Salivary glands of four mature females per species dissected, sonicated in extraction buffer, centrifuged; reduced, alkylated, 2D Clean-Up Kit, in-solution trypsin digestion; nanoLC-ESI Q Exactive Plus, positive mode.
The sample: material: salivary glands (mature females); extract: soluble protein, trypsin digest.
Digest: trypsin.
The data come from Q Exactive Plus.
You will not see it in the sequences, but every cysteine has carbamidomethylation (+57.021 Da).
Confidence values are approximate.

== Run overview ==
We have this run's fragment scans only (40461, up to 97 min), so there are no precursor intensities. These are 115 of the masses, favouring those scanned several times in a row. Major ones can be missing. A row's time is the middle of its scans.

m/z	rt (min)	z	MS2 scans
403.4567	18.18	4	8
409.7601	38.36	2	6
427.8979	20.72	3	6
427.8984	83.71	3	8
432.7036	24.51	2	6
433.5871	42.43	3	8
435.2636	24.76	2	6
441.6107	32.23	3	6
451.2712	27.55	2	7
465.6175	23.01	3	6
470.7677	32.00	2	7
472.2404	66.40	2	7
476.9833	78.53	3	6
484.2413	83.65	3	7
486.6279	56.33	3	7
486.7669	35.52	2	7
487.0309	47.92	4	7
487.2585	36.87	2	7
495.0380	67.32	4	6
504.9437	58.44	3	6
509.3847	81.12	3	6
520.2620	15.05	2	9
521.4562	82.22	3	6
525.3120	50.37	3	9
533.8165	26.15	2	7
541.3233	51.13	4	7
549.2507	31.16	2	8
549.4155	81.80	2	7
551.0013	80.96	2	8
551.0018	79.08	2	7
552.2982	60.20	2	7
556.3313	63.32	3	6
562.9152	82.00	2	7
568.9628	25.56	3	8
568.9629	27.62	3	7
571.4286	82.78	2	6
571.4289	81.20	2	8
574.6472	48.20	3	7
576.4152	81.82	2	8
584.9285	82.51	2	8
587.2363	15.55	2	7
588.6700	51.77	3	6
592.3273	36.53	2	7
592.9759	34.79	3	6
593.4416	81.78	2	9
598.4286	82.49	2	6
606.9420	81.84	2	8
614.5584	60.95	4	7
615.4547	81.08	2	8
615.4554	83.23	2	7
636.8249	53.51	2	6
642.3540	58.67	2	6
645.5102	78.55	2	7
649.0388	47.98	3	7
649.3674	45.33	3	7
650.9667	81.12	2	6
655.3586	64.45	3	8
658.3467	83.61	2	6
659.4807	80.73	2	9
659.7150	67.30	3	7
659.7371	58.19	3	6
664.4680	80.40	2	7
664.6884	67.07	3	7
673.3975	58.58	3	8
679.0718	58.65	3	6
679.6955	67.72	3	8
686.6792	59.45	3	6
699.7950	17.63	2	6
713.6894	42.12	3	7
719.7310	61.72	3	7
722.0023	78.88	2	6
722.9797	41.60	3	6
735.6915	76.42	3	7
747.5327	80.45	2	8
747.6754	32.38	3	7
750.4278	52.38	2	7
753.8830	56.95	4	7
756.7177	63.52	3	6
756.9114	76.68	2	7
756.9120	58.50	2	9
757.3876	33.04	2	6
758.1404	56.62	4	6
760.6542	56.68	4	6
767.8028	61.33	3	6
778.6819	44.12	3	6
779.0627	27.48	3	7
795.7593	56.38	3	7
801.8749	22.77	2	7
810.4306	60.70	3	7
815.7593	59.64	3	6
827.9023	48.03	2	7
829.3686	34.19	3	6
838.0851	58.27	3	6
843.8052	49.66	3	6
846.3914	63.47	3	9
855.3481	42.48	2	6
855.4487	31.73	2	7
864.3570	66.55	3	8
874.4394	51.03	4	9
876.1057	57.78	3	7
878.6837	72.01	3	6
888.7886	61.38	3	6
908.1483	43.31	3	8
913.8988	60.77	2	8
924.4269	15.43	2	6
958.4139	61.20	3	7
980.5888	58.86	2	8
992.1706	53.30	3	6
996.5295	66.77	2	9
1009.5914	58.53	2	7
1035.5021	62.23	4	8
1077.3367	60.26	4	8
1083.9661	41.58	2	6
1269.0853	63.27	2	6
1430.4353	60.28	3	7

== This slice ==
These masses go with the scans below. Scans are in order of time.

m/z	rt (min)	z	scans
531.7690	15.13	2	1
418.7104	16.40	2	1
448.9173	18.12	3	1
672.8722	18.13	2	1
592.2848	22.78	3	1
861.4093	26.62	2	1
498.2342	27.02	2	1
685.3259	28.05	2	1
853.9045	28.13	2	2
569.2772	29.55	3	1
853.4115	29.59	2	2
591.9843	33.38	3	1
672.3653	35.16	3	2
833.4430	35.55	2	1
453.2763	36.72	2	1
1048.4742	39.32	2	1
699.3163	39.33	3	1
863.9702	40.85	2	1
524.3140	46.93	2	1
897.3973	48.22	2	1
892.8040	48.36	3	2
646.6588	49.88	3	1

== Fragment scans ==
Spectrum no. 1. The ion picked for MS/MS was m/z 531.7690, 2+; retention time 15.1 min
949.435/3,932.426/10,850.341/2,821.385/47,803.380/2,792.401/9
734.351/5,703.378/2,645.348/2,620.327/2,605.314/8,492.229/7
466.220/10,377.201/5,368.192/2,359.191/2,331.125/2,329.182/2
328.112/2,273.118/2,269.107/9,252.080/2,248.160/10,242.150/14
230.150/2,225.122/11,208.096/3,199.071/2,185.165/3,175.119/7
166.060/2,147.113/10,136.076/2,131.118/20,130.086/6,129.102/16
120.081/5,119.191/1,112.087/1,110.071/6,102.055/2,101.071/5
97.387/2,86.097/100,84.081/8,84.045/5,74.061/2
Potential peptides:
- IQSELDETK: high, 99%
Peak assignments:
949.435/3 "y8",932.426/10 "y8-NH3",850.341/2 "unknown",821.385/47 "y7",803.380/2 "y7-H2O",792.401/9 "unknown"
734.351/5 "y6",703.378/2 "unknown",645.348/2 "unknown",620.327/2 "unknown",605.314/8 "y5",492.229/7 "y4"
466.220/10 "y8-H2O++",377.201/5 "y3",368.192/2 "unknown",359.191/2 "y3-H2O",331.125/2 "unknown",329.182/2 "b3"
328.112/2 "unknown",273.118/2 "unknown",269.107/9 "unknown",252.080/2 "unknown",248.160/10 "y2",242.150/14 "b2"
230.150/2 "y2-H2O",225.122/11 "b2-NH3",208.096/3 "unknown",199.071/2 "unknown",185.165/3 "unknown",175.119/7 "unknown"
166.060/2 "unknown",147.113/10 "y1",136.076/2 "unknown",131.118/20 "unknown",130.086/6 "y1-NH3",129.102/16 "y1-H2O"
120.081/5 "unknown",119.191/1 "unknown",112.087/1 "unknown",110.071/6 "unknown",102.055/2 "immonium E",101.071/5 "immonium Q"
97.387/2 "unknown",86.097/100 "immonium L/I",84.081/8 "immonium K-NH3",84.045/5 "immonium E-H2O",74.061/2 "immonium T"

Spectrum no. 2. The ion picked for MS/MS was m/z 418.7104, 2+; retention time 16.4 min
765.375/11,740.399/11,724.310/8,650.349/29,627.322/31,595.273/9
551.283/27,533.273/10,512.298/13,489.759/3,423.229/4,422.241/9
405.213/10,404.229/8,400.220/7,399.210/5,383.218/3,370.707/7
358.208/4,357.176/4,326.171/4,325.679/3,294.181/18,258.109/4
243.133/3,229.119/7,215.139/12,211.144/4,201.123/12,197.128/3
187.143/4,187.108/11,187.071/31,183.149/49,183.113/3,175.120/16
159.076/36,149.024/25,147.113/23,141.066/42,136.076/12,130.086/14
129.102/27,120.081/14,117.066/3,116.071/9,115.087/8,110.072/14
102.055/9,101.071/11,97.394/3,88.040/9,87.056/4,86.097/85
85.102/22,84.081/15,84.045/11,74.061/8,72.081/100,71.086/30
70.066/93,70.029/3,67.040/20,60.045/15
Potential peptides:
- ADVEQFK: high, 99%
Peak assignments:
765.375/11 "y6",740.399/11 "unknown",724.310/8 "unknown",650.349/29 "y5",627.322/31 "unknown",595.273/9 "unknown"
551.283/27 "y4",533.273/10 "y4-H2O",512.298/13 "unknown",489.759/3 "unknown",423.229/4 "unknown",422.241/9 "y3"
405.213/10 "y3-NH3",404.229/8 "y3-H2O",400.220/7 "unknown",399.210/5 "unknown",383.218/3 "unknown",370.707/7 "unknown"
358.208/4 "unknown",357.176/4 "internal VEQ",326.171/4 "unknown",325.679/3 "y5++",294.181/18 "y2",258.109/4 "unknown"
243.133/3 "unknown",229.119/7 "unknown",215.139/12 "unknown",211.144/4 "unknown",201.123/12 "unknown",197.128/3 "unknown"
187.143/4 "unknown",187.108/11 "unknown",187.071/31 "b2",183.149/49 "unknown",183.113/3 "unknown",175.120/16 "unknown"
159.076/36 "a2",149.024/25 "unknown",147.113/23 "y1",141.066/42 "unknown",136.076/12 "unknown",130.086/14 "y1-NH3"
129.102/27 "y1-H2O",120.081/14 "immonium F",117.066/3 "unknown",116.071/9 "unknown",115.087/8 "unknown",110.072/14 "unknown"
102.055/9 "immonium E",101.071/11 "immonium Q",97.394/3 "unknown",88.040/9 "immonium D",87.056/4 "unknown",86.097/85 "unknown"
85.102/22 "unknown",84.081/15 "immonium K-NH3",84.045/11 "immonium E-H2O",74.061/8 "unknown",72.081/100 "immonium V",71.086/30 "unknown"
70.066/93 "unknown",70.029/3 "unknown",67.040/20 "unknown",60.045/15 "unknown"

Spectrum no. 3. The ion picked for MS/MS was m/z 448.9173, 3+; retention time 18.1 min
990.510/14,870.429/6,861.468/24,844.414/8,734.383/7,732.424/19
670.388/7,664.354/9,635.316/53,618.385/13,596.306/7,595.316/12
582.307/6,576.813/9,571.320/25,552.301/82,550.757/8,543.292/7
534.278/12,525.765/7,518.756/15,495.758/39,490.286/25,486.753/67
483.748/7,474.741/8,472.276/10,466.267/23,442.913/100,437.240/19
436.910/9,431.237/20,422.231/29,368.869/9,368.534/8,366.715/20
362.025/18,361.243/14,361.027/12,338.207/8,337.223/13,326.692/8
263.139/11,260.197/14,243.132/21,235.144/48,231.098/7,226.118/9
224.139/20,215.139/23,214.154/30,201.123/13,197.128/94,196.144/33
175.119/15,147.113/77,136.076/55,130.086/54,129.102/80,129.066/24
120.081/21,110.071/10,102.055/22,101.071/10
Potential peptides:
- QILEENKETLK: high, 99%
Peak assignments:
990.510/14 "y8",870.429/6 "unknown",861.468/24 "y7",844.414/8 "unknown",734.383/7 "unknown",732.424/19 "y6"
670.388/7 "unknown",664.354/9 "unknown",635.316/53 "unknown",618.385/13 "y5",596.306/7 "unknown",595.316/12 "unknown"
582.307/6 "unknown",576.813/9 "unknown",571.320/25 "unknown",552.301/82 "y9++",550.757/8 "unknown",543.292/7 "y9-H2O++"
534.278/12 "unknown",525.765/7 "unknown",518.756/15 "unknown",495.758/39 "y8++",490.286/25 "y4",486.753/67 "y8-H2O++"
483.748/7 "b8-H2O++",474.741/8 "unknown",472.276/10 "y4-H2O",466.267/23 "b4-H2O",442.913/100 "parent-H2O+++",437.240/19 "unknown"
436.910/9 "unknown",431.237/20 "y7++",422.231/29 "y7-H2O++",368.869/9 "y9+++ isotope",368.534/8 "y9+++",366.715/20 "y6++"
362.025/18 "unknown",361.243/14 "y3",361.027/12 "unknown",338.207/8 "b3-NH3",337.223/13 "b3-H2O",326.692/8 "unknown"
263.139/11 "unknown",260.197/14 "y2",243.132/21 "internal LE",235.144/48 "unknown",231.098/7 "internal ET",226.118/9 "unknown"
224.139/20 "b2-H2O",215.139/23 "internal TL",214.154/30 "a2",201.123/13 "unknown",197.128/94 "internal TL-H2O",196.144/33 "unknown"
175.119/15 "unknown",147.113/77 "y1",136.076/55 "unknown",130.086/54 "y1-NH3",129.102/80 "y1-H2O",129.066/24 "unknown"
120.081/21 "unknown",110.071/10 "unknown",102.055/22 "immonium E",101.071/10 "a1"

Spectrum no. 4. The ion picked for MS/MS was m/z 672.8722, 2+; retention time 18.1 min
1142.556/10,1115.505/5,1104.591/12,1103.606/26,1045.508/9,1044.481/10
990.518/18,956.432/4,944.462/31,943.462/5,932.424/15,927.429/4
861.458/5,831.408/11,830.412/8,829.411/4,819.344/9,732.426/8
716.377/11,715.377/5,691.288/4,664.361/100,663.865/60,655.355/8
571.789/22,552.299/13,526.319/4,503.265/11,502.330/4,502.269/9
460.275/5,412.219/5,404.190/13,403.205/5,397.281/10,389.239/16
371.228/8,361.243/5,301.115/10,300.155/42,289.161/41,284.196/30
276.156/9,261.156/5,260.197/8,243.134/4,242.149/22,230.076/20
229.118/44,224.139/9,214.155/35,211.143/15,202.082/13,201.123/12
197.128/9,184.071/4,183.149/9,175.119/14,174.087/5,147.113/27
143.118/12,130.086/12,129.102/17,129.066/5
The same neutral mass as scan 3, at another charge and at about the same time. Shared peaks include scan 3's y1, y2, y3, y6, y7, y8 and y9++.
Potential peptides:
- QILEENKETLK: high, 99%
Peak assignments:
1142.556/10 "unknown",1115.505/5 "unknown",1104.591/12 "unknown",1103.606/26 "y9",1045.508/9 "unknown",1044.481/10 "unknown"
990.518/18 "y8",956.432/4 "unknown",944.462/31 "unknown",943.462/5 "unknown",932.424/15 "unknown",927.429/4 "unknown"
861.458/5 "y7",831.408/11 "unknown",830.412/8 "unknown",829.411/4 "unknown",819.344/9 "unknown",732.426/8 "y6"
716.377/11 "unknown",715.377/5 "unknown",691.288/4 "unknown",664.361/100 "parent-NH3++",663.865/60 "parent-H2O++",655.355/8 "unknown"
571.789/22 "unknown",552.299/13 "y9++",526.319/4 "unknown",503.265/11 "unknown",502.330/4 "unknown",502.269/9 "unknown"
460.275/5 "unknown",412.219/5 "unknown",404.190/13 "unknown",403.205/5 "unknown",397.281/10 "unknown",389.239/16 "unknown"
371.228/8 "unknown",361.243/5 "y3",301.115/10 "unknown",300.155/42 "unknown",289.161/41 "unknown",284.196/30 "unknown"
276.156/9 "unknown",261.156/5 "unknown",260.197/8 "y2",243.134/4 "unknown",242.149/22 "b2",230.076/20 "unknown"
229.118/44 "unknown",224.139/9 "b2-H2O",214.155/35 "a2",211.143/15 "unknown",202.082/13 "unknown",201.123/12 "unknown"
197.128/9 "unknown",184.071/4 "unknown",183.149/9 "unknown",175.119/14 "unknown",174.087/5 "unknown",147.113/27 "y1"
143.118/12 "unknown",130.086/12 "y1-NH3",129.102/17 "y1-H2O",129.066/5 "unknown"

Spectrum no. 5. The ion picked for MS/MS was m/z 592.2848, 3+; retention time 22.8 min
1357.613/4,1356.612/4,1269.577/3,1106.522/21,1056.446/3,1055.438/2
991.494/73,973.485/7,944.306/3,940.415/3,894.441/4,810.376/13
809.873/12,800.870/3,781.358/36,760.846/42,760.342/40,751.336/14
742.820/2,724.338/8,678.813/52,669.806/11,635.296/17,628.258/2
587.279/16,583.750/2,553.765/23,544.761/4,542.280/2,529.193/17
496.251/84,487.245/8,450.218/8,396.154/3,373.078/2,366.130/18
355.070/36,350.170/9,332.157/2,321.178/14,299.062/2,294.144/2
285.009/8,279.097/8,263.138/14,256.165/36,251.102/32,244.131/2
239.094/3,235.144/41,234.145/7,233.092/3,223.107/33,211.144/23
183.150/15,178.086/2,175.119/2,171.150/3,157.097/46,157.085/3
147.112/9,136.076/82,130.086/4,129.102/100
Potential peptides:
- GVVYSYDPIGHHESSK: high, 99%
Peak assignments:
1357.613/4 "y12 isotope",1356.612/4 "y12",1269.577/3 "y11",1106.522/21 "y10",1056.446/3 "unknown",1055.438/2 "unknown"
991.494/73 "y9",973.485/7 "y9-H2O",944.306/3 "unknown",940.415/3 "unknown",894.441/4 "y8",810.376/13 "y14++ isotope"
809.873/12 "y14++",800.870/3 "y14-H2O++",781.358/36 "y7",760.846/42 "y13++ isotope",760.342/40 "y13++",751.336/14 "y13-H2O++"
742.820/2 "unknown",724.338/8 "y6",678.813/52 "y12++",669.806/11 "y12-H2O++",635.296/17 "y11++",628.258/2 "unknown"
587.279/16 "y5",583.750/2 "unknown",553.765/23 "y10++",544.761/4 "y10-H2O++",542.280/2 "internal PIGHH",529.193/17 "internal YSYD"
496.251/84 "y9++",487.245/8 "y9-H2O++",450.218/8 "y4",396.154/3 "unknown",373.078/2 "unknown",366.130/18 "internal SYD"
355.070/36 "unknown",350.170/9 "internal VYS",332.157/2 "unknown",321.178/14 "y3",299.062/2 "unknown",294.144/2 "y5++"
285.009/8 "unknown",279.097/8 "internal YD",263.138/14 "internal VY",256.165/36 "b3",251.102/32 "internal YS",244.131/2 "unknown"
239.094/3 "unknown",235.144/41 "internal VY-CO",234.145/7 "y2",233.092/3 "internal YS-H2O",223.107/33 "internal YS-CO",211.144/23 "internal PI"
183.150/15 "internal PI-CO",178.086/2 "unknown",175.119/2 "unknown",171.150/3 "unknown",157.097/46 "b2",157.085/3 "unknown"
147.112/9 "y1",136.076/82 "immonium Y",130.086/4 "y1-NH3",129.102/100 "a2"

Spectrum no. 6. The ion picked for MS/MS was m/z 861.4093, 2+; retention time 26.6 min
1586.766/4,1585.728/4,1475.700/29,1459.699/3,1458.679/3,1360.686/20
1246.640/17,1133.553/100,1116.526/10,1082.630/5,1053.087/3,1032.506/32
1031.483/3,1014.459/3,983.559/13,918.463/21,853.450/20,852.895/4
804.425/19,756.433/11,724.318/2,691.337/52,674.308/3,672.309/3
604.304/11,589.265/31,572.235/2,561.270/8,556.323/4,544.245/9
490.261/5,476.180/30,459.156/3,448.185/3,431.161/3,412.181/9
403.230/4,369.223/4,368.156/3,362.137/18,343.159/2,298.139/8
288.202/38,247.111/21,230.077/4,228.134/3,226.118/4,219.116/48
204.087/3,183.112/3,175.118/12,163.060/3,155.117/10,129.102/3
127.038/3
Potential peptides:
- M(+15.99)VDNITNNISNSDLR: high, 99%
Peak assignments:
1586.766/4 "unknown",1585.728/4 "unknown",1475.700/29 "y13",1459.699/3 "unknown",1458.679/3 "y13-NH3",1360.686/20 "y12"
1246.640/17 "y11",1133.553/100 "y10",1116.526/10 "y10-NH3",1082.630/5 "unknown",1053.087/3 "unknown",1032.506/32 "y9"
1031.483/3 "b9",1014.459/3 "b9-NH3",983.559/13 "unknown",918.463/21 "y8",853.450/20 "unknown",852.895/4 "parent-NH3++"
804.425/19 "y7",756.433/11 "unknown",724.318/2 "unknown",691.337/52 "y6",674.308/3 "y6-NH3",672.309/3 "unknown"
604.304/11 "y5",589.265/31 "b5",572.235/2 "b5-NH3",561.270/8 "a5",556.323/4 "unknown",544.245/9 "unknown"
490.261/5 "y4",476.180/30 "b4",459.156/3 "b4-NH3",448.185/3 "a4",431.161/3 "unknown",412.181/9 "b4-CH4SO"
403.230/4 "y3",369.223/4 "unknown",368.156/3 "unknown",362.137/18 "b3",343.159/2 "internal DNI",298.139/8 "b3-CH4SO"
288.202/38 "y2",247.111/21 "b2",230.077/4 "internal DN",228.134/3 "internal NI",226.118/4 "unknown",219.116/48 "a2"
204.087/3 "unknown",183.112/3 "b2-CH4SO",175.118/12 "y1",163.060/3 "unknown",155.117/10 "unknown",129.102/3 "unknown"
127.038/3 "unknown"

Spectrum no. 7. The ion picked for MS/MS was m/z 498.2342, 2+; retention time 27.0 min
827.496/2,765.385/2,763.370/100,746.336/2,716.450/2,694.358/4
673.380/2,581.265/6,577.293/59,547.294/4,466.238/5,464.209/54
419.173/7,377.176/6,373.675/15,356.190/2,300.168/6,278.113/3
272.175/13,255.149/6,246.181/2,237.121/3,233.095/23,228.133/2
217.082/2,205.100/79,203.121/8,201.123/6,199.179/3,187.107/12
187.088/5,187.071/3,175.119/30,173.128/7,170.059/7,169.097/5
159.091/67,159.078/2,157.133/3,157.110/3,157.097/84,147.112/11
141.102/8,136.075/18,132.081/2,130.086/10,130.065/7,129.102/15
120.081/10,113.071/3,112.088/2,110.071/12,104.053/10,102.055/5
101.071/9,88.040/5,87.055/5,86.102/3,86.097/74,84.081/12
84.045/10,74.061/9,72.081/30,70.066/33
Potential peptides:
- TMWLSSDR: high, 98%
Peak assignments:
827.496/2 "unknown",765.385/2 "unknown",763.370/100 "y6",746.336/2 "unknown",716.450/2 "unknown",694.358/4 "unknown"
673.380/2 "unknown",581.265/6 "unknown",577.293/59 "y5",547.294/4 "unknown",466.238/5 "unknown",464.209/54 "y4"
419.173/7 "b3",377.176/6 "y3",373.675/15 "y6-NH3++",356.190/2 "unknown",300.168/6 "internal WL",278.113/3 "unknown"
272.175/13 "internal WL-CO",255.149/6 "unknown",246.181/2 "unknown",237.121/3 "unknown",233.095/23 "b2",228.133/2 "unknown"
217.082/2 "unknown",205.100/79 "a2",203.121/8 "unknown",201.123/6 "internal LS",199.179/3 "unknown",187.107/12 "unknown"
187.088/5 "unknown",187.071/3 "unknown",175.119/30 "y1",173.128/7 "internal LS-CO",170.059/7 "unknown",169.097/5 "unknown"
159.091/67 "immonium W",159.078/2 "unknown",157.133/3 "unknown",157.110/3 "y1-H2O",157.097/84 "unknown",147.112/11 "unknown"
141.102/8 "unknown",136.075/18 "unknown",132.081/2 "unknown",130.086/10 "unknown",130.065/7 "unknown",129.102/15 "unknown"
120.081/10 "unknown",113.071/3 "unknown",112.088/2 "immonium R-NH3",110.071/12 "unknown",104.053/10 "immonium M",102.055/5 "unknown"
101.071/9 "unknown",88.040/5 "immonium D",87.055/5 "unknown",86.102/3 "unknown",86.097/74 "immonium L/I",84.081/12 "unknown"
84.045/10 "unknown",74.061/9 "a1",72.081/30 "unknown",70.066/33 "unknown"

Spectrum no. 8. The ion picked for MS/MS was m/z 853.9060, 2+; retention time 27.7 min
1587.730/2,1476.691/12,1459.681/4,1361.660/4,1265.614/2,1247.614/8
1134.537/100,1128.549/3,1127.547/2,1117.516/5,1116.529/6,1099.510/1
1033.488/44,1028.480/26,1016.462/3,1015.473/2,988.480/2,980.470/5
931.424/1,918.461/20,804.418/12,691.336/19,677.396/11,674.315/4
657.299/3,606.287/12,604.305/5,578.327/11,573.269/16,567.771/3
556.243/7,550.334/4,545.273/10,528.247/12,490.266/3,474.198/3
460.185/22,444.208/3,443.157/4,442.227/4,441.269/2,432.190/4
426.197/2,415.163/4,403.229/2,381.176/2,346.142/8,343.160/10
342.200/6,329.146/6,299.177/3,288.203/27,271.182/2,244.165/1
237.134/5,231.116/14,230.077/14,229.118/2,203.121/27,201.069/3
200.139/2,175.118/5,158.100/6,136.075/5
Relative to scan 6, the neutral mass is about 15.01 Da lighter. Shared peaks include that scan's y1, y2, y3, y4, y5, y6, y7 and y8. Shifted by that mass: scan 6's b9 to 1016.46.
Potential peptides:
- MVDNITN(+0.98)NISNSDLR: high, 98%
Peak assignments:
1587.730/2 "unknown",1476.691/12 "y13",1459.681/4 "unknown",1361.660/4 "y12",1265.614/2 "unknown",1247.614/8 "y11"
1134.537/100 "y10",1128.549/3 "unknown",1127.547/2 "unknown",1117.516/5 "y10-NH3",1116.529/6 "y10-H2O",1099.510/1 "unknown"
1033.488/44 "y9",1028.480/26 "unknown",1016.462/3 "b9",1015.473/2 "y9-H2O",988.480/2 "a9",980.470/5 "unknown"
931.424/1 "unknown",918.461/20 "y8",804.418/12 "y7",691.336/19 "y6",677.396/11 "unknown",674.315/4 "b6"
657.299/3 "unknown",606.287/12 "unknown",604.305/5 "y5",578.327/11 "unknown",573.269/16 "b5",567.771/3 "y10++"
556.243/7 "b5-NH3",550.334/4 "unknown",545.273/10 "a5",528.247/12 "unknown",490.266/3 "y4",474.198/3 "unknown"
460.185/22 "b4",444.208/3 "internal DNIT",443.157/4 "b4-NH3",442.227/4 "internal VDNI",441.269/2 "unknown",432.190/4 "a4"
426.197/2 "unknown",415.163/4 "unknown",403.229/2 "y3",381.176/2 "unknown",346.142/8 "b3",343.160/10 "internal DNI"
342.200/6 "unknown",329.146/6 "internal VDN",299.177/3 "unknown",288.203/27 "y2",271.182/2 "unknown",244.165/1 "unknown"
237.134/5 "unknown",231.116/14 "b2",230.077/14 "internal DN",229.118/2 "internal DL",203.121/27 "a2",201.069/3 "unknown"
200.139/2 "unknown",175.118/5 "y1",158.100/6 "unknown",136.075/5 "unknown"

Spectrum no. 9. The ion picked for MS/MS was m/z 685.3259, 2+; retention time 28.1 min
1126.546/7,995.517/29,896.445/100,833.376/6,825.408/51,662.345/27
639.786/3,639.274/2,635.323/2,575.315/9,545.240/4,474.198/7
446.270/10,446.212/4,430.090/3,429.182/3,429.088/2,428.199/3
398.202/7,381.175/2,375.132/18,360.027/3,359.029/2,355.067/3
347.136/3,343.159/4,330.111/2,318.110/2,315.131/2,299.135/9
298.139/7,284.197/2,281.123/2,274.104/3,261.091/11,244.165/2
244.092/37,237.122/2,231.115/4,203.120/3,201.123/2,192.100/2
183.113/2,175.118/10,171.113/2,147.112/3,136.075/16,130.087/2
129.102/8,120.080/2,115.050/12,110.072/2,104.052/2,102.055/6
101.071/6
Potential peptides:
- GGEMVAYSESALR: high, 99%
Peak assignments:
1126.546/7 "y10",995.517/29 "y9",896.445/100 "y8",833.376/6 "unknown",825.408/51 "y7",662.345/27 "y6"
639.786/3 "unknown",639.274/2 "unknown",635.323/2 "unknown",575.315/9 "y5",545.240/4 "b6",474.198/7 "b5"
446.270/10 "y4",446.212/4 "unknown",430.090/3 "unknown",429.182/3 "unknown",429.088/2 "unknown",428.199/3 "unknown"
398.202/7 "unknown",381.175/2 "unknown",375.132/18 "b4",360.027/3 "unknown",359.029/2 "unknown",355.067/3 "unknown"
347.136/3 "a4",343.159/4 "unknown",330.111/2 "unknown",318.110/2 "internal GEM",315.131/2 "unknown",299.135/9 "unknown"
298.139/7 "unknown",284.197/2 "unknown",281.123/2 "unknown",274.104/3 "unknown",261.091/11 "internal EM",244.165/2 "unknown"
244.092/37 "b3",237.122/2 "unknown",231.115/4 "internal MV",203.120/3 "internal MV-CO",201.123/2 "unknown",192.100/2 "unknown"
183.113/2 "unknown",175.118/10 "y1",171.113/2 "internal VA",147.112/3 "unknown",136.075/16 "immonium Y",130.087/2 "unknown"
129.102/8 "unknown",120.080/2 "unknown",115.050/12 "b2",110.072/2 "unknown",104.052/2 "immonium M",102.055/6 "immonium E"
101.071/6 "unknown"

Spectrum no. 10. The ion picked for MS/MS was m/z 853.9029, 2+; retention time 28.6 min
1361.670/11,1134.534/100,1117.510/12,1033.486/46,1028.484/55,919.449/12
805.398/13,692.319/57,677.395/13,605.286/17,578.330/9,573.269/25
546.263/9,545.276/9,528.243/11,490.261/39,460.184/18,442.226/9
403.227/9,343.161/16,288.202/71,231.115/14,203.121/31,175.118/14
Same precursor as scan 8. A modification may sit on another residue here, which would move the fragments between the two sites. The peaks in common include scan 8's b5, y1, y2, y3, y4, y9, y10 and y12.
Potential peptides:
- MVDNITNNISN(+0.98)SDLR: high, 99%
Peak assignments:
1361.670/11 "y12",1134.534/100 "y10",1117.510/12 "y10-NH3",1033.486/46 "y9",1028.484/55 "unknown",919.449/12 "y8"
805.398/13 "y7",692.319/57 "y6",677.395/13 "unknown",605.286/17 "y5",578.330/9 "unknown",573.269/25 "b5"
546.263/9 "unknown",545.276/9 "a5",528.243/11 "unknown",490.261/39 "y4",460.184/18 "b4",442.226/9 "internal VDNI"
403.227/9 "y3",343.161/16 "internal DNI",288.202/71 "y2",231.115/14 "b2",203.121/31 "a2",175.118/14 "y1"

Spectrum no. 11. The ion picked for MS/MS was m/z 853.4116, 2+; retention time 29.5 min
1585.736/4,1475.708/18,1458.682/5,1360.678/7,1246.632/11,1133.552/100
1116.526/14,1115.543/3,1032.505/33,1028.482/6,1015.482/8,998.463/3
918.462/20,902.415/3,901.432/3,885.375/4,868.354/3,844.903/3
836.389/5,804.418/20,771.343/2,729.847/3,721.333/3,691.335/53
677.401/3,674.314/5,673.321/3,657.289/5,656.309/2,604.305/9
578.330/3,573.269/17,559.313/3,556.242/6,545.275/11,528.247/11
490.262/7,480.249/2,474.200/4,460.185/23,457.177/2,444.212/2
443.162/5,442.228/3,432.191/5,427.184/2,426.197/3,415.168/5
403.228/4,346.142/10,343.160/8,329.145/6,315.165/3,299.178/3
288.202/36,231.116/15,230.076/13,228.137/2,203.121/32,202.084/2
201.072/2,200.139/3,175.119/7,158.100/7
Compared with scan 10, the neutral mass is about 0.98 Da lighter. Recurring here: scan 10's b2, b4, b5, y1, y2, y3 and y4. Moved by the same mass: that scan's y5 to 604.31, y6 to 691.34, y7 to 804.42, y8 to 918.46, y9 to 1032.51.
Potential peptides:
- MVDNITNNISNSDLR: high, 99%
Peak assignments:
1585.736/4 "unknown",1475.708/18 "y13",1458.682/5 "y13-NH3",1360.678/7 "y12",1246.632/11 "y11",1133.552/100 "y10"
1116.526/14 "y10-NH3",1115.543/3 "y10-H2O",1032.505/33 "y9",1028.482/6 "unknown",1015.482/8 "b9",998.463/3 "b9-NH3"
918.462/20 "y8",902.415/3 "unknown",901.432/3 "y8-NH3",885.375/4 "b8-NH3",868.354/3 "unknown",844.903/3 "parent-NH3++"
836.389/5 "unknown",804.418/20 "y7",771.343/2 "unknown",729.847/3 "y13-NH3++",721.333/3 "unknown",691.335/53 "y6"
677.401/3 "unknown",674.314/5 "b6",673.321/3 "y6-H2O",657.289/5 "b6-NH3",656.309/2 "b6-H2O",604.305/9 "y5"
578.330/3 "unknown",573.269/17 "b5",559.313/3 "unknown",556.242/6 "b5-NH3",545.275/11 "a5",528.247/11 "unknown"
490.262/7 "y4",480.249/2 "unknown",474.200/4 "unknown",460.185/23 "b4",457.177/2 "unknown",444.212/2 "unknown"
443.162/5 "b4-NH3",442.228/3 "internal VDNI",432.191/5 "a4",427.184/2 "unknown",426.197/3 "unknown",415.168/5 "unknown"
403.228/4 "y3",346.142/10 "b3",343.160/8 "internal DNI",329.145/6 "internal VDN",315.165/3 "internal NIS",299.178/3 "unknown"
288.202/36 "y2",231.116/15 "b2",230.076/13 "internal DN",228.137/2 "unknown",203.121/32 "a2",202.084/2 "unknown"
201.072/2 "unknown",200.139/3 "unknown",175.119/7 "y1",158.100/7 "unknown"

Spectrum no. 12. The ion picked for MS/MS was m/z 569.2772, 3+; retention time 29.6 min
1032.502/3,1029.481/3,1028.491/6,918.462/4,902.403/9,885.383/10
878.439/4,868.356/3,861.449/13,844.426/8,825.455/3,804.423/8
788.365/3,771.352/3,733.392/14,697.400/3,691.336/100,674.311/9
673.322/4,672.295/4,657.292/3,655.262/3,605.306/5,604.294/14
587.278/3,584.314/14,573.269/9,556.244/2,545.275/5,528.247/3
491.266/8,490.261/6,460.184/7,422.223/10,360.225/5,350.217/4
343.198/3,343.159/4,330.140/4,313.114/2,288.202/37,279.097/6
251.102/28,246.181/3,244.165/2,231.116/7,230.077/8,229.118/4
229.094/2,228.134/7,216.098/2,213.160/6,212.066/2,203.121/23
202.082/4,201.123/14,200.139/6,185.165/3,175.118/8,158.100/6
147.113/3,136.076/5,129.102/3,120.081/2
Same neutral mass as scan 11, at another charge and at about the same time. Recurring here: that scan's b6, y1, y2, y4, y6, y7, y8 and y9.
Potential peptides:
- MVDNITNNISNSDLR: high, 99%
Peak assignments:
1032.502/3 "y9",1029.481/3 "unknown",1028.491/6 "unknown",918.462/4 "y8",902.403/9 "b8",885.383/10 "b8-NH3"
878.439/4 "unknown",868.356/3 "unknown",861.449/13 "unknown",844.426/8 "unknown",825.455/3 "unknown",804.423/8 "y7"
788.365/3 "b7",771.352/3 "unknown",733.392/14 "unknown",697.400/3 "unknown",691.336/100 "y6",674.311/9 "b6"
673.322/4 "y6-H2O",672.295/4 "unknown",657.292/3 "b6-NH3",655.262/3 "unknown",605.306/5 "unknown",604.294/14 "unknown"
587.278/3 "y5-NH3",584.314/14 "unknown",573.269/9 "b5",556.244/2 "b5-NH3",545.275/5 "a5",528.247/3 "unknown"
491.266/8 "unknown",490.261/6 "y4",460.184/7 "b4",422.223/10 "unknown",360.225/5 "unknown",350.217/4 "unknown"
343.198/3 "unknown",343.159/4 "internal DNI",330.140/4 "internal TNN",313.114/2 "unknown",288.202/37 "y2",279.097/6 "unknown"
251.102/28 "unknown",246.181/3 "unknown",244.165/2 "unknown",231.116/7 "b2",230.077/8 "internal DN",229.118/4 "internal DL"
229.094/2 "internal NN",228.134/7 "internal NI",216.098/2 "internal TN",213.160/6 "unknown",212.066/2 "unknown",203.121/23 "a2"
202.082/4 "internal SN",201.123/14 "internal IS",200.139/6 "internal NI-CO",185.165/3 "unknown",175.118/8 "y1",158.100/6 "unknown"
147.113/3 "unknown",136.076/5 "unknown",129.102/3 "unknown",120.081/2 "unknown"

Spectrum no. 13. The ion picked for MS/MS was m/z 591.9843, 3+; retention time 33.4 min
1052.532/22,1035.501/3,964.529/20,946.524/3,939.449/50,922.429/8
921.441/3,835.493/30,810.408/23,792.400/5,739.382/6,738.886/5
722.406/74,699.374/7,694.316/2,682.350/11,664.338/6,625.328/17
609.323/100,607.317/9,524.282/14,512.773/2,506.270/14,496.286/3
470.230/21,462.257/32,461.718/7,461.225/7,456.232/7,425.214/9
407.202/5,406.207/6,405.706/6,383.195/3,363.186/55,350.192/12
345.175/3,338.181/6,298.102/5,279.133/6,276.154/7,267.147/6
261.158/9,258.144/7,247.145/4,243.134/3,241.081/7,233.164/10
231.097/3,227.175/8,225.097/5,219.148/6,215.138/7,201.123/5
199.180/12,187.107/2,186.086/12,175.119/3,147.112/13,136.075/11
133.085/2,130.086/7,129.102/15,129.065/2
Potential peptides:
- LSHSVTGQELIFVSEK: high, 99%
Peak assignments:
1052.532/22 "b10",1035.501/3 "b10-NH3",964.529/20 "y8",946.524/3 "y8-H2O",939.449/50 "b9",922.429/8 "b9-NH3"
921.441/3 "b9-H2O",835.493/30 "y7",810.408/23 "b8",792.400/5 "b8-H2O",739.382/6 "unknown",738.886/5 "unknown"
722.406/74 "y6",699.374/7 "unknown",694.316/2 "unknown",682.350/11 "b7",664.338/6 "b7-H2O",625.328/17 "b6"
609.323/100 "y5",607.317/9 "b6-H2O",524.282/14 "b5",512.773/2 "unknown",506.270/14 "b5-H2O",496.286/3 "a5"
470.230/21 "b9++",462.257/32 "y4",461.718/7 "b9-NH3++",461.225/7 "b9-H2O++",456.232/7 "unknown",425.214/9 "b4"
407.202/5 "b4-H2O",406.207/6 "b8++ isotope",405.706/6 "b8++",383.195/3 "unknown",363.186/55 "y3",350.192/12 "unknown"
345.175/3 "y3-H2O",338.181/6 "b3",298.102/5 "unknown",279.133/6 "unknown",276.154/7 "y2",267.147/6 "unknown"
261.158/9 "internal IF",258.144/7 "y2-H2O",247.145/4 "internal FV",243.134/3 "internal EL",241.081/7 "unknown",233.164/10 "internal IF-CO"
231.097/3 "unknown",227.175/8 "internal LI",225.097/5 "internal SH",219.148/6 "internal FV-CO",215.138/7 "internal EL-CO",201.123/5 "b2"
199.180/12 "internal LI-CO",187.107/2 "internal SV",186.086/12 "internal GQ",175.119/3 "unknown",147.112/13 "y1",136.075/11 "unknown"
133.085/2 "unknown",130.086/7 "y1-NH3",129.102/15 "y1-H2O",129.065/2 "unknown"

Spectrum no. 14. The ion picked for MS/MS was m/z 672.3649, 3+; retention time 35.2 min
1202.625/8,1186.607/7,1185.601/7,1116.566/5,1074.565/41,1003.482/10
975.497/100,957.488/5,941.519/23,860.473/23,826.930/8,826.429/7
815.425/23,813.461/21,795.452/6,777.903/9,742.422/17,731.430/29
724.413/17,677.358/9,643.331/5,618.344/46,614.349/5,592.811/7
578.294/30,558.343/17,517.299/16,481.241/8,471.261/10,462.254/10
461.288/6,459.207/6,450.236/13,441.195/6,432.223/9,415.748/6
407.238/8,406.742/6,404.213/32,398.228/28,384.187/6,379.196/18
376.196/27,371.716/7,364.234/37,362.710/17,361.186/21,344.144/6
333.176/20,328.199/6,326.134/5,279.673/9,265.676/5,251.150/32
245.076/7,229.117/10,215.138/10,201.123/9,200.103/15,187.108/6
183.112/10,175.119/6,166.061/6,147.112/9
Potential peptides:
- IHIPPPSAQVDEITIAGEK: high, 99%
Peak assignments:
1202.625/8 "y11",1186.607/7 "y11-NH3 isotope",1185.601/7 "y11-NH3",1116.566/5 "unknown",1074.565/41 "y10",1003.482/10 "unknown"
975.497/100 "y9",957.488/5 "y9-H2O",941.519/23 "b9",860.473/23 "y8",826.930/8 "y16++ isotope",826.429/7 "y16++"
815.425/23 "unknown",813.461/21 "b8",795.452/6 "b8-H2O",777.903/9 "y15++",742.422/17 "b7",731.430/29 "y7"
724.413/17 "b7-H2O",677.358/9 "unknown",643.331/5 "unknown",618.344/46 "y6",614.349/5 "unknown",592.811/7 "y11-H2O++"
578.294/30 "internal PPPSAQ",558.343/17 "b5",517.299/16 "y5",481.241/8 "internal PPSAQ",471.261/10 "b9++",462.254/10 "b9-H2O++"
461.288/6 "b4",459.207/6 "internal DEIT",450.236/13 "internal PPPSA",441.195/6 "unknown",432.223/9 "unknown",415.748/6 "unknown"
407.238/8 "b8++",406.742/6 "unknown",404.213/32 "y4",398.228/28 "b8-H2O++",384.187/6 "internal PSAQ",379.196/18 "internal PPPS"
376.196/27 "unknown",371.716/7 "b7++",364.234/37 "b3",362.710/17 "b7-H2O++",361.186/21 "unknown",344.144/6 "internal VDE"
333.176/20 "y3",328.199/6 "b6++",326.134/5 "internal VDE-H2O",279.673/9 "b5++",265.676/5 "unknown",251.150/32 "b2"
245.076/7 "internal DE",229.117/10 "unknown",215.138/10 "internal IT",201.123/9 "unknown",200.103/15 "internal AQ",187.108/6 "unknown"
183.112/10 "unknown",175.119/6 "unknown",166.061/6 "unknown",147.112/9 "y1"

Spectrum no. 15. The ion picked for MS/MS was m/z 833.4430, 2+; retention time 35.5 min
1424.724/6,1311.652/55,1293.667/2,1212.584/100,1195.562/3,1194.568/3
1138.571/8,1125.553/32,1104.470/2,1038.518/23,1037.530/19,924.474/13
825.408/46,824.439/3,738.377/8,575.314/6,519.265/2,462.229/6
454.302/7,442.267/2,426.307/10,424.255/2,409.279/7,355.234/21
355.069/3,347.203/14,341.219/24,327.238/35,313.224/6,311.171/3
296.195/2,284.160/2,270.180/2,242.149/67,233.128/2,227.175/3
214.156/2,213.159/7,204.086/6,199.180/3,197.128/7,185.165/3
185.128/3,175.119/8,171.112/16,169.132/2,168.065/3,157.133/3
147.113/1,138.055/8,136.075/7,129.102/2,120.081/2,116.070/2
Potential peptides:
- LGAIVSSNVSYLDTAR: high, 99%
Peak assignments:
1424.724/6 "y13",1311.652/55 "y12",1293.667/2 "unknown",1212.584/100 "y11",1195.562/3 "y11-NH3",1194.568/3 "y11-H2O"
1138.571/8 "unknown",1125.553/32 "y10",1104.470/2 "unknown",1038.518/23 "y9",1037.530/19 "unknown",924.474/13 "y8"
825.408/46 "y7",824.439/3 "parent-H2O++",738.377/8 "y6",575.314/6 "y5",519.265/2 "unknown",462.229/6 "y4"
454.302/7 "b5",442.267/2 "unknown",426.307/10 "a5",424.255/2 "unknown",409.279/7 "unknown",355.234/21 "b4"
355.069/3 "unknown",347.203/14 "y3",341.219/24 "internal GAIV",327.238/35 "a4",313.224/6 "unknown",311.171/3 "unknown"
296.195/2 "unknown",284.160/2 "unknown",270.180/2 "unknown",242.149/67 "b3",233.128/2 "unknown",227.175/3 "unknown"
214.156/2 "a3",213.159/7 "internal IV",204.086/6 "unknown",199.180/3 "unknown",197.128/7 "unknown",185.165/3 "internal IV-CO"
185.128/3 "internal AI",175.119/8 "y1",171.112/16 "b2",169.132/2 "unknown",168.065/3 "unknown",157.133/3 "internal AI-CO"
147.113/1 "unknown",138.055/8 "unknown",136.075/7 "immonium Y",129.102/2 "unknown",120.081/2 "unknown",116.070/2 "unknown"

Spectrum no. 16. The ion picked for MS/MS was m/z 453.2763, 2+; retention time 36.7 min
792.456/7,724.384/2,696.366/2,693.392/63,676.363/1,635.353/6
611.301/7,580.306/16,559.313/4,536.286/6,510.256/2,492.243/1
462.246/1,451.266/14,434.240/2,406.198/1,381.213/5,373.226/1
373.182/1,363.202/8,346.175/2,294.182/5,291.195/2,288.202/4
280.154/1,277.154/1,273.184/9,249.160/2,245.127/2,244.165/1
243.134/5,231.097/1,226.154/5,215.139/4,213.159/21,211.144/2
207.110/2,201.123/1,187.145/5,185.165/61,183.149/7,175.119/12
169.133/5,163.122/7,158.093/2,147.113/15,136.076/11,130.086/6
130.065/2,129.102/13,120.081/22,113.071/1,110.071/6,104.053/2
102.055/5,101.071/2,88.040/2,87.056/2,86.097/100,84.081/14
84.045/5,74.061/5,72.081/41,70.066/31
Potential peptides:
- LVLEYLR: very low, 30%
- IVLEYLR: very low, 30%
- IVLEYIR: very low, 30%
Peak assignments under the best match:
792.456/7 "y6",724.384/2 "unknown",696.366/2 "unknown",693.392/63 "y5",676.363/1 "y5-NH3",635.353/6 "unknown"
611.301/7 "unknown",580.306/16 "y4",559.313/4 "unknown",536.286/6 "unknown",510.256/2 "unknown",492.243/1 "unknown"
462.246/1 "unknown",451.266/14 "y3",434.240/2 "y3-NH3",406.198/1 "internal LEY",381.213/5 "unknown",373.226/1 "unknown"
373.182/1 "unknown",363.202/8 "unknown",346.175/2 "unknown",294.182/5 "unknown",291.195/2 "unknown",288.202/4 "y2"
280.154/1 "unknown",277.154/1 "internal YL",273.184/9 "unknown",249.160/2 "internal YL-CO",245.127/2 "unknown",244.165/1 "unknown"
243.134/5 "internal LE",231.097/1 "unknown",226.154/5 "unknown",215.139/4 "internal LE-CO",213.159/21 "b2",211.144/2 "unknown"
207.110/2 "unknown",201.123/1 "unknown",187.145/5 "unknown",185.165/61 "a2",183.149/7 "unknown",175.119/12 "y1"
169.133/5 "unknown",163.122/7 "unknown",158.093/2 "y1-NH3",147.113/15 "unknown",136.076/11 "immonium Y",130.086/6 "unknown"
130.065/2 "unknown",129.102/13 "unknown",120.081/22 "unknown",113.071/1 "unknown",110.071/6 "unknown",104.053/2 "unknown"
102.055/5 "immonium E",101.071/2 "unknown",88.040/2 "unknown",87.056/2 "unknown",86.097/100 "immonium L/I",84.081/14 "unknown"
84.045/5 "immonium E-H2O",74.061/5 "unknown",72.081/41 "immonium V",70.066/31 "unknown"

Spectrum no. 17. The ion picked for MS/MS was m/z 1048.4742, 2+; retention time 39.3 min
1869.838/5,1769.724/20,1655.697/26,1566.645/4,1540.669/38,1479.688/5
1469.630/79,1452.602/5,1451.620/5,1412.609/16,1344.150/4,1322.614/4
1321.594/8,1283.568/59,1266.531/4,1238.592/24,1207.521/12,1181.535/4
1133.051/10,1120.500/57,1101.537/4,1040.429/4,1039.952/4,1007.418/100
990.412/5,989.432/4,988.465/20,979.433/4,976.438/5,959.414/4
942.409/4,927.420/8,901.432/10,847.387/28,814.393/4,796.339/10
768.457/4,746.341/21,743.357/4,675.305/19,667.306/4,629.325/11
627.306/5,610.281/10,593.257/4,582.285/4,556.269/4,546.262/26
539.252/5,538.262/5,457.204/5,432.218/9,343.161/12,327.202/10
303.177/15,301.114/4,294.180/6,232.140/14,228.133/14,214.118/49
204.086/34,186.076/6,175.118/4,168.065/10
Potential peptides:
- VNLNDAGEYICTAENEAGR: high, 99%
Peak assignments:
1869.838/5 "unknown",1769.724/20 "y16",1655.697/26 "y15",1566.645/4 "unknown",1540.669/38 "y14",1479.688/5 "unknown"
1469.630/79 "y13",1452.602/5 "y13-NH3",1451.620/5 "y13-H2O",1412.609/16 "y12",1344.150/4 "unknown",1322.614/4 "unknown"
1321.594/8 "unknown",1283.568/59 "y11",1266.531/4 "y11-NH3",1238.592/24 "unknown",1207.521/12 "unknown",1181.535/4 "unknown"
1133.051/10 "unknown",1120.500/57 "y10",1101.537/4 "unknown",1040.429/4 "unknown",1039.952/4 "parent-NH3++",1007.418/100 "y9"
990.412/5 "unknown",989.432/4 "unknown",988.465/20 "unknown",979.433/4 "unknown",976.438/5 "b9",959.414/4 "b9-NH3"
942.409/4 "unknown",927.420/8 "unknown",901.432/10 "unknown",847.387/28 "y8",814.393/4 "unknown",796.339/10 "b8-NH3"
768.457/4 "unknown",746.341/21 "y7",743.357/4 "unknown",675.305/19 "y6",667.306/4 "b7-NH3",629.325/11 "unknown"
627.306/5 "b6",610.281/10 "b6-NH3",593.257/4 "unknown",582.285/4 "unknown",556.269/4 "b5",546.262/26 "y5"
539.252/5 "unknown",538.262/5 "b5-H2O",457.204/5 "internal NLND",432.218/9 "y4",343.161/12 "internal LND",327.202/10 "b3"
303.177/15 "y3",301.114/4 "internal NDA",294.180/6 "unknown",232.140/14 "y2",228.133/14 "internal NL",214.118/49 "b2"
204.086/34 "unknown",186.076/6 "unknown",175.118/4 "y1",168.065/10 "unknown"

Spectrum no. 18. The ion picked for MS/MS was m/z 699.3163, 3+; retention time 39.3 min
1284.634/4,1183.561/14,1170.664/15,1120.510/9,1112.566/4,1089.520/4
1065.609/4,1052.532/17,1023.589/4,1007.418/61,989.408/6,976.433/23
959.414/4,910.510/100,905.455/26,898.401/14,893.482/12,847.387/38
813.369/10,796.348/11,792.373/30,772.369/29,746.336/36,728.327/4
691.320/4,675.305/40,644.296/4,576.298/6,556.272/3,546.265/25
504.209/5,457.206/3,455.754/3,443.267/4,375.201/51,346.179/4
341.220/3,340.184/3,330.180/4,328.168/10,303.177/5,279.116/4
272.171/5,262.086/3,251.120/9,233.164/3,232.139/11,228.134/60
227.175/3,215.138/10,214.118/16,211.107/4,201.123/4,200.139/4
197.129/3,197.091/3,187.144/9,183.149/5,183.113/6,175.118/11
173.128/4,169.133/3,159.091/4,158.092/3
Same neutral mass as scan 17, in a different charge state and at about the same time. The peaks in common include scan 17's y2, y3, y5, y6, y7, y8, y9 and y10.
Potential peptides:
- VNLNDAGEYICTAENEAGR: high, 99%
Peak assignments:
1284.634/4 "unknown",1183.561/14 "unknown",1170.664/15 "unknown",1120.510/9 "y10",1112.566/4 "unknown",1089.520/4 "b10"
1065.609/4 "unknown",1052.532/17 "unknown",1023.589/4 "unknown",1007.418/61 "y9",989.408/6 "y9-H2O",976.433/23 "b9"
959.414/4 "b9-NH3",910.510/100 "unknown",905.455/26 "unknown",898.401/14 "unknown",893.482/12 "unknown",847.387/38 "y8"
813.369/10 "b8",796.348/11 "b8-NH3",792.373/30 "unknown",772.369/29 "unknown",746.336/36 "y7",728.327/4 "y7-H2O"
691.320/4 "unknown",675.305/40 "y6",644.296/4 "unknown",576.298/6 "unknown",556.272/3 "b5",546.265/25 "y5"
504.209/5 "y9++",457.206/3 "internal NLND",455.754/3 "unknown",443.267/4 "unknown",375.201/51 "unknown",346.179/4 "unknown"
341.220/3 "unknown",340.184/3 "unknown",330.180/4 "unknown",328.168/10 "unknown",303.177/5 "y3",279.116/4 "unknown"
272.171/5 "unknown",262.086/3 "unknown",251.120/9 "unknown",233.164/3 "unknown",232.139/11 "y2",228.134/60 "unknown"
227.175/3 "unknown",215.138/10 "unknown",214.118/16 "b2",211.107/4 "unknown",201.123/4 "unknown",200.139/4 "unknown"
197.129/3 "unknown",197.091/3 "b2-NH3",187.144/9 "unknown",183.149/5 "unknown",183.113/6 "unknown",175.118/11 "y1"
173.128/4 "unknown",169.133/3 "unknown",159.091/4 "unknown",158.092/3 "y1-NH3"

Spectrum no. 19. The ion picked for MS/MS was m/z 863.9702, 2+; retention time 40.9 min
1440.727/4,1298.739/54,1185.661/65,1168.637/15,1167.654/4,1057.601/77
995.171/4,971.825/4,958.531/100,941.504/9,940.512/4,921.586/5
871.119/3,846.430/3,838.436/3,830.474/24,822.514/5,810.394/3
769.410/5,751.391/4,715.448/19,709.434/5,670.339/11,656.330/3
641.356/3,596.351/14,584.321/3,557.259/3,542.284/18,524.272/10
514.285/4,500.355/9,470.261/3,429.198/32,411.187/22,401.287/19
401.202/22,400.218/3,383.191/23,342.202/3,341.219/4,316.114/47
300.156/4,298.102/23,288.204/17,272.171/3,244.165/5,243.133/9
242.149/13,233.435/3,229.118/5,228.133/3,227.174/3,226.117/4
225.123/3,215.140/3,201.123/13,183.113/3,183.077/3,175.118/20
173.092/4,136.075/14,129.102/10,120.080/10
Potential peptides:
- EADILQVQDSQVLIR: high, 99%
Peak assignments:
1440.727/4 "unknown",1298.739/54 "y11",1185.661/65 "y10",1168.637/15 "y10-NH3",1167.654/4 "y10-H2O",1057.601/77 "y9"
995.171/4 "unknown",971.825/4 "unknown",958.531/100 "y8",941.504/9 "y8-NH3",940.512/4 "unknown",921.586/5 "unknown"
871.119/3 "unknown",846.430/3 "unknown",838.436/3 "unknown",830.474/24 "y7",822.514/5 "unknown",810.394/3 "unknown"
769.410/5 "b7",751.391/4 "unknown",715.448/19 "y6",709.434/5 "unknown",670.339/11 "b6",656.330/3 "unknown"
641.356/3 "y11-NH3++",596.351/14 "unknown",584.321/3 "unknown",557.259/3 "unknown",542.284/18 "b5",524.272/10 "b5-H2O"
514.285/4 "a5",500.355/9 "y4",470.261/3 "internal DILQ",429.198/32 "b4",411.187/22 "b4-H2O",401.287/19 "y3"
401.202/22 "a4",400.218/3 "unknown",383.191/23 "unknown",342.202/3 "internal DIL",341.219/4 "internal LQV",316.114/47 "b3"
300.156/4 "internal ADI",298.102/23 "b3-H2O",288.204/17 "y2",272.171/3 "unknown",244.165/5 "unknown",243.133/9 "unknown"
242.149/13 "internal LQ",233.435/3 "unknown",229.118/5 "internal DI",228.133/3 "internal QV",227.174/3 "internal IL",226.117/4 "unknown"
225.123/3 "unknown",215.140/3 "unknown",201.123/13 "internal DI-CO",183.113/3 "unknown",183.077/3 "b2-H2O",175.118/20 "y1"
173.092/4 "a2",136.075/14 "unknown",129.102/10 "unknown",120.080/10 "unknown"

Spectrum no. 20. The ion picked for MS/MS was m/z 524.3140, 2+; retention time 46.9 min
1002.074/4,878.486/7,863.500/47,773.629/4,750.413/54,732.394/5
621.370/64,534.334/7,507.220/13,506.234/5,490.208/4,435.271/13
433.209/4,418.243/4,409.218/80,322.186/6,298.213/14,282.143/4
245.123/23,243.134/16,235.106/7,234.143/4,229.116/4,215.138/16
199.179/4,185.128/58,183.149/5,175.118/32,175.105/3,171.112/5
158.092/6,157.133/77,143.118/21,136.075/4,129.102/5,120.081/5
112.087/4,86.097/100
Potential peptides:
- ALLESIVFR: fairly high, 85%
- ALLESVIFR: very low, 10%
Peak assignments under the best match:
1002.074/4 "unknown",878.486/7 "unknown",863.500/47 "y7",773.629/4 "unknown",750.413/54 "y6",732.394/5 "y6-H2O"
621.370/64 "y5",534.334/7 "y4",507.220/13 "unknown",506.234/5 "unknown",490.208/4 "unknown",435.271/13 "unknown"
433.209/4 "unknown",418.243/4 "unknown",409.218/80 "unknown",322.186/6 "y2",298.213/14 "b3",282.143/4 "unknown"
245.123/23 "unknown",243.134/16 "internal LE",235.106/7 "unknown",234.143/4 "unknown",229.116/4 "unknown",215.138/16 "internal LE-CO"
199.179/4 "unknown",185.128/58 "b2",183.149/5 "unknown",175.118/32 "y1",175.105/3 "unknown",171.112/5 "unknown"
158.092/6 "y1-NH3",157.133/77 "a2",143.118/21 "unknown",136.075/4 "unknown",129.102/5 "unknown",120.081/5 "immonium F"
112.087/4 "immonium R-NH3",86.097/100 "immonium L/I"

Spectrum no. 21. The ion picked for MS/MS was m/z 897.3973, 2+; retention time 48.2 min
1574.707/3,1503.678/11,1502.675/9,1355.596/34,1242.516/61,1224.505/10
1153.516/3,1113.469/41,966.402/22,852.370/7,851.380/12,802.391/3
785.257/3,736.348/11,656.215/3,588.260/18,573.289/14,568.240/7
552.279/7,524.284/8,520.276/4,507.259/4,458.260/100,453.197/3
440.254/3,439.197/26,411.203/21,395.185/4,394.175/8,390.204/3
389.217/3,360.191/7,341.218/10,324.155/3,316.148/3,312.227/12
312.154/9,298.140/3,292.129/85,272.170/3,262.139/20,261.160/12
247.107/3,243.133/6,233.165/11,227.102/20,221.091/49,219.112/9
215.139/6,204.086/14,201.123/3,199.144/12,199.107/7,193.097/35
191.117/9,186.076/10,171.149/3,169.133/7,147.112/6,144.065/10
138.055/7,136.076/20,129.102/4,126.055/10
Potential peptides:
- GYAFIEFDDYDPVDK: high, 99%
Peak assignments:
1574.707/3 "unknown",1503.678/11 "y12 isotope",1502.675/9 "y12",1355.596/34 "y11",1242.516/61 "y10",1224.505/10 "y10-H2O"
1153.516/3 "unknown",1113.469/41 "y9",966.402/22 "y8",852.370/7 "unknown",851.380/12 "y7",802.391/3 "unknown"
785.257/3 "unknown",736.348/11 "y6",656.215/3 "unknown",588.260/18 "unknown",573.289/14 "y5",568.240/7 "unknown"
552.279/7 "b5",524.284/8 "a5",520.276/4 "unknown",507.259/4 "unknown",458.260/100 "y4",453.197/3 "unknown"
440.254/3 "y4-H2O",439.197/26 "b4",411.203/21 "a4",395.185/4 "unknown",394.175/8 "unknown",390.204/3 "internal FIE"
389.217/3 "unknown",360.191/7 "unknown",341.218/10 "unknown",324.155/3 "unknown",316.148/3 "unknown",312.227/12 "unknown"
312.154/9 "internal DPV",298.140/3 "unknown",292.129/85 "b3",272.170/3 "unknown",262.139/20 "y2",261.160/12 "internal FI"
247.107/3 "unknown",243.133/6 "internal IE",233.165/11 "internal FI-CO",227.102/20 "unknown",221.091/49 "b2",219.112/9 "internal AF"
215.139/6 "internal IE-CO",204.086/14 "unknown",201.123/3 "unknown",199.144/12 "unknown",199.107/7 "unknown",193.097/35 "a2"
191.117/9 "internal AF-CO",186.076/10 "unknown",171.149/3 "unknown",169.133/7 "unknown",147.112/6 "y1",144.065/10 "unknown"
138.055/7 "unknown",136.076/20 "immonium Y",129.102/4 "y1-H2O",126.055/10 "unknown"

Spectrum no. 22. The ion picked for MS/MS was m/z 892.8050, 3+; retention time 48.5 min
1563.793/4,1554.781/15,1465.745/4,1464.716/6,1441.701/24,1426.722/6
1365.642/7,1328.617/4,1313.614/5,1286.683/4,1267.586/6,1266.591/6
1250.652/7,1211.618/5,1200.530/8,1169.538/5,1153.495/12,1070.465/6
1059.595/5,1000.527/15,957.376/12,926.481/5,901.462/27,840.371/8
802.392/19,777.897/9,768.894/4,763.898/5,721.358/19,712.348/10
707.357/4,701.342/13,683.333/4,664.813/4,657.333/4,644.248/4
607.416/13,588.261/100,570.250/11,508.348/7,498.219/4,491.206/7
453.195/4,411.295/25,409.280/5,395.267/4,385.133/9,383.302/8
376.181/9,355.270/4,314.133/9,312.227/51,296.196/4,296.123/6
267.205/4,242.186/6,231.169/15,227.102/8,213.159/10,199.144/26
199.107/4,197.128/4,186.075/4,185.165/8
Potential peptides: no confident match

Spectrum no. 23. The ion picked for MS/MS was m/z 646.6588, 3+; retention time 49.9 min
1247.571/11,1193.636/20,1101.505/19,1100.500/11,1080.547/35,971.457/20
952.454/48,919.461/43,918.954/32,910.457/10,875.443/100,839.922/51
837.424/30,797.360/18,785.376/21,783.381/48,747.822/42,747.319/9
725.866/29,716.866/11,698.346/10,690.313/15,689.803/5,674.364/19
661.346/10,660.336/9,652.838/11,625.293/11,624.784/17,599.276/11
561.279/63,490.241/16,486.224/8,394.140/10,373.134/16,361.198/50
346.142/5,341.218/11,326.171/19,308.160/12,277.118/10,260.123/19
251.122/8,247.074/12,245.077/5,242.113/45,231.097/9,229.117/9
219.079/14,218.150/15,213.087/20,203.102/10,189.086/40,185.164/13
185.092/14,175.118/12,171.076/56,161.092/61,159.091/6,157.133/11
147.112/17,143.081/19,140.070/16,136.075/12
Potential peptides:
- TSALDEQLKDYIAEWR: high, 99%
Peak assignments:
1247.571/11 "b11-NH3",1193.636/20 "y9",1101.505/19 "unknown",1100.500/11 "unknown",1080.547/35 "y8",971.457/20 "unknown"
952.454/48 "y7",919.461/43 "y15++ isotope",918.954/32 "y15++",910.457/10 "y15-NH3++",875.443/100 "y14++",839.922/51 "y13++"
837.424/30 "y6",797.360/18 "unknown",785.376/21 "unknown",783.381/48 "y12++",747.822/42 "unknown",747.319/9 "unknown"
725.866/29 "y11++",716.866/11 "y11-H2O++",698.346/10 "unknown",690.313/15 "unknown",689.803/5 "unknown",674.364/19 "y5"
661.346/10 "y10++",660.336/9 "unknown",652.838/11 "y10-NH3++",625.293/11 "unknown",624.784/17 "unknown",599.276/11 "unknown"
561.279/63 "y4",490.241/16 "y3",486.224/8 "unknown",394.140/10 "unknown",373.134/16 "internal DEQ",361.198/50 "y2"
346.142/5 "unknown",341.218/11 "unknown",326.171/19 "unknown",308.160/12 "unknown",277.118/10 "unknown",260.123/19 "b3"
251.122/8 "unknown",247.074/12 "unknown",245.077/5 "internal DE",242.113/45 "b3-H2O",231.097/9 "unknown",229.117/9 "internal LD"
219.079/14 "unknown",218.150/15 "unknown",213.087/20 "unknown",203.102/10 "unknown",189.086/40 "b2",185.164/13 "unknown"
185.092/14 "unknown",175.118/12 "y1",171.076/56 "b2-H2O",161.092/61 "a2",159.091/6 "immonium W",157.133/11 "unknown"
147.112/17 "unknown",143.081/19 "unknown",140.070/16 "unknown",136.075/12 "immonium Y"

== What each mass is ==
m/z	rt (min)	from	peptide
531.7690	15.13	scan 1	IQSELDETK
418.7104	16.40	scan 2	ADVEQFK
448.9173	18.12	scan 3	QILEENKETLK
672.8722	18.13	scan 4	QILEENKETLK
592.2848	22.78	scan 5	GVVYSYDPIGHHESSK
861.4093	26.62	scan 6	M(+15.99)VDNITNNISNSDLR
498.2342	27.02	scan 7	TMWLSSDR
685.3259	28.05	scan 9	GGEMVAYSESALR
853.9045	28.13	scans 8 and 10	MVDNITNNISN(+0.98)SDLR
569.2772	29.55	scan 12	MVDNITNNISNSDLR
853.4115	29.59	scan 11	MVDNITNNISNSDLR
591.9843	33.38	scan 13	LSHSVTGQELIFVSEK
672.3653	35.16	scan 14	IHIPPPSAQVDEITIAGEK
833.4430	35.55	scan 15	LGAIVSSNVSYLDTAR
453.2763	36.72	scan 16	LVLEYLR (I or L uncertain)
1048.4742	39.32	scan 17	VNLNDAGEYICTAENEAGR
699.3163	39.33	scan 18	VNLNDAGEYICTAENEAGR
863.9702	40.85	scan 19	EADILQVQDSQVLIR
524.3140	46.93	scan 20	ALLESIVFR
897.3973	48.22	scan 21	GYAFIEFDDYDPVDK
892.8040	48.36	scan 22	unassigned
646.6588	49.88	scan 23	TSALDEQLKDYIAEWR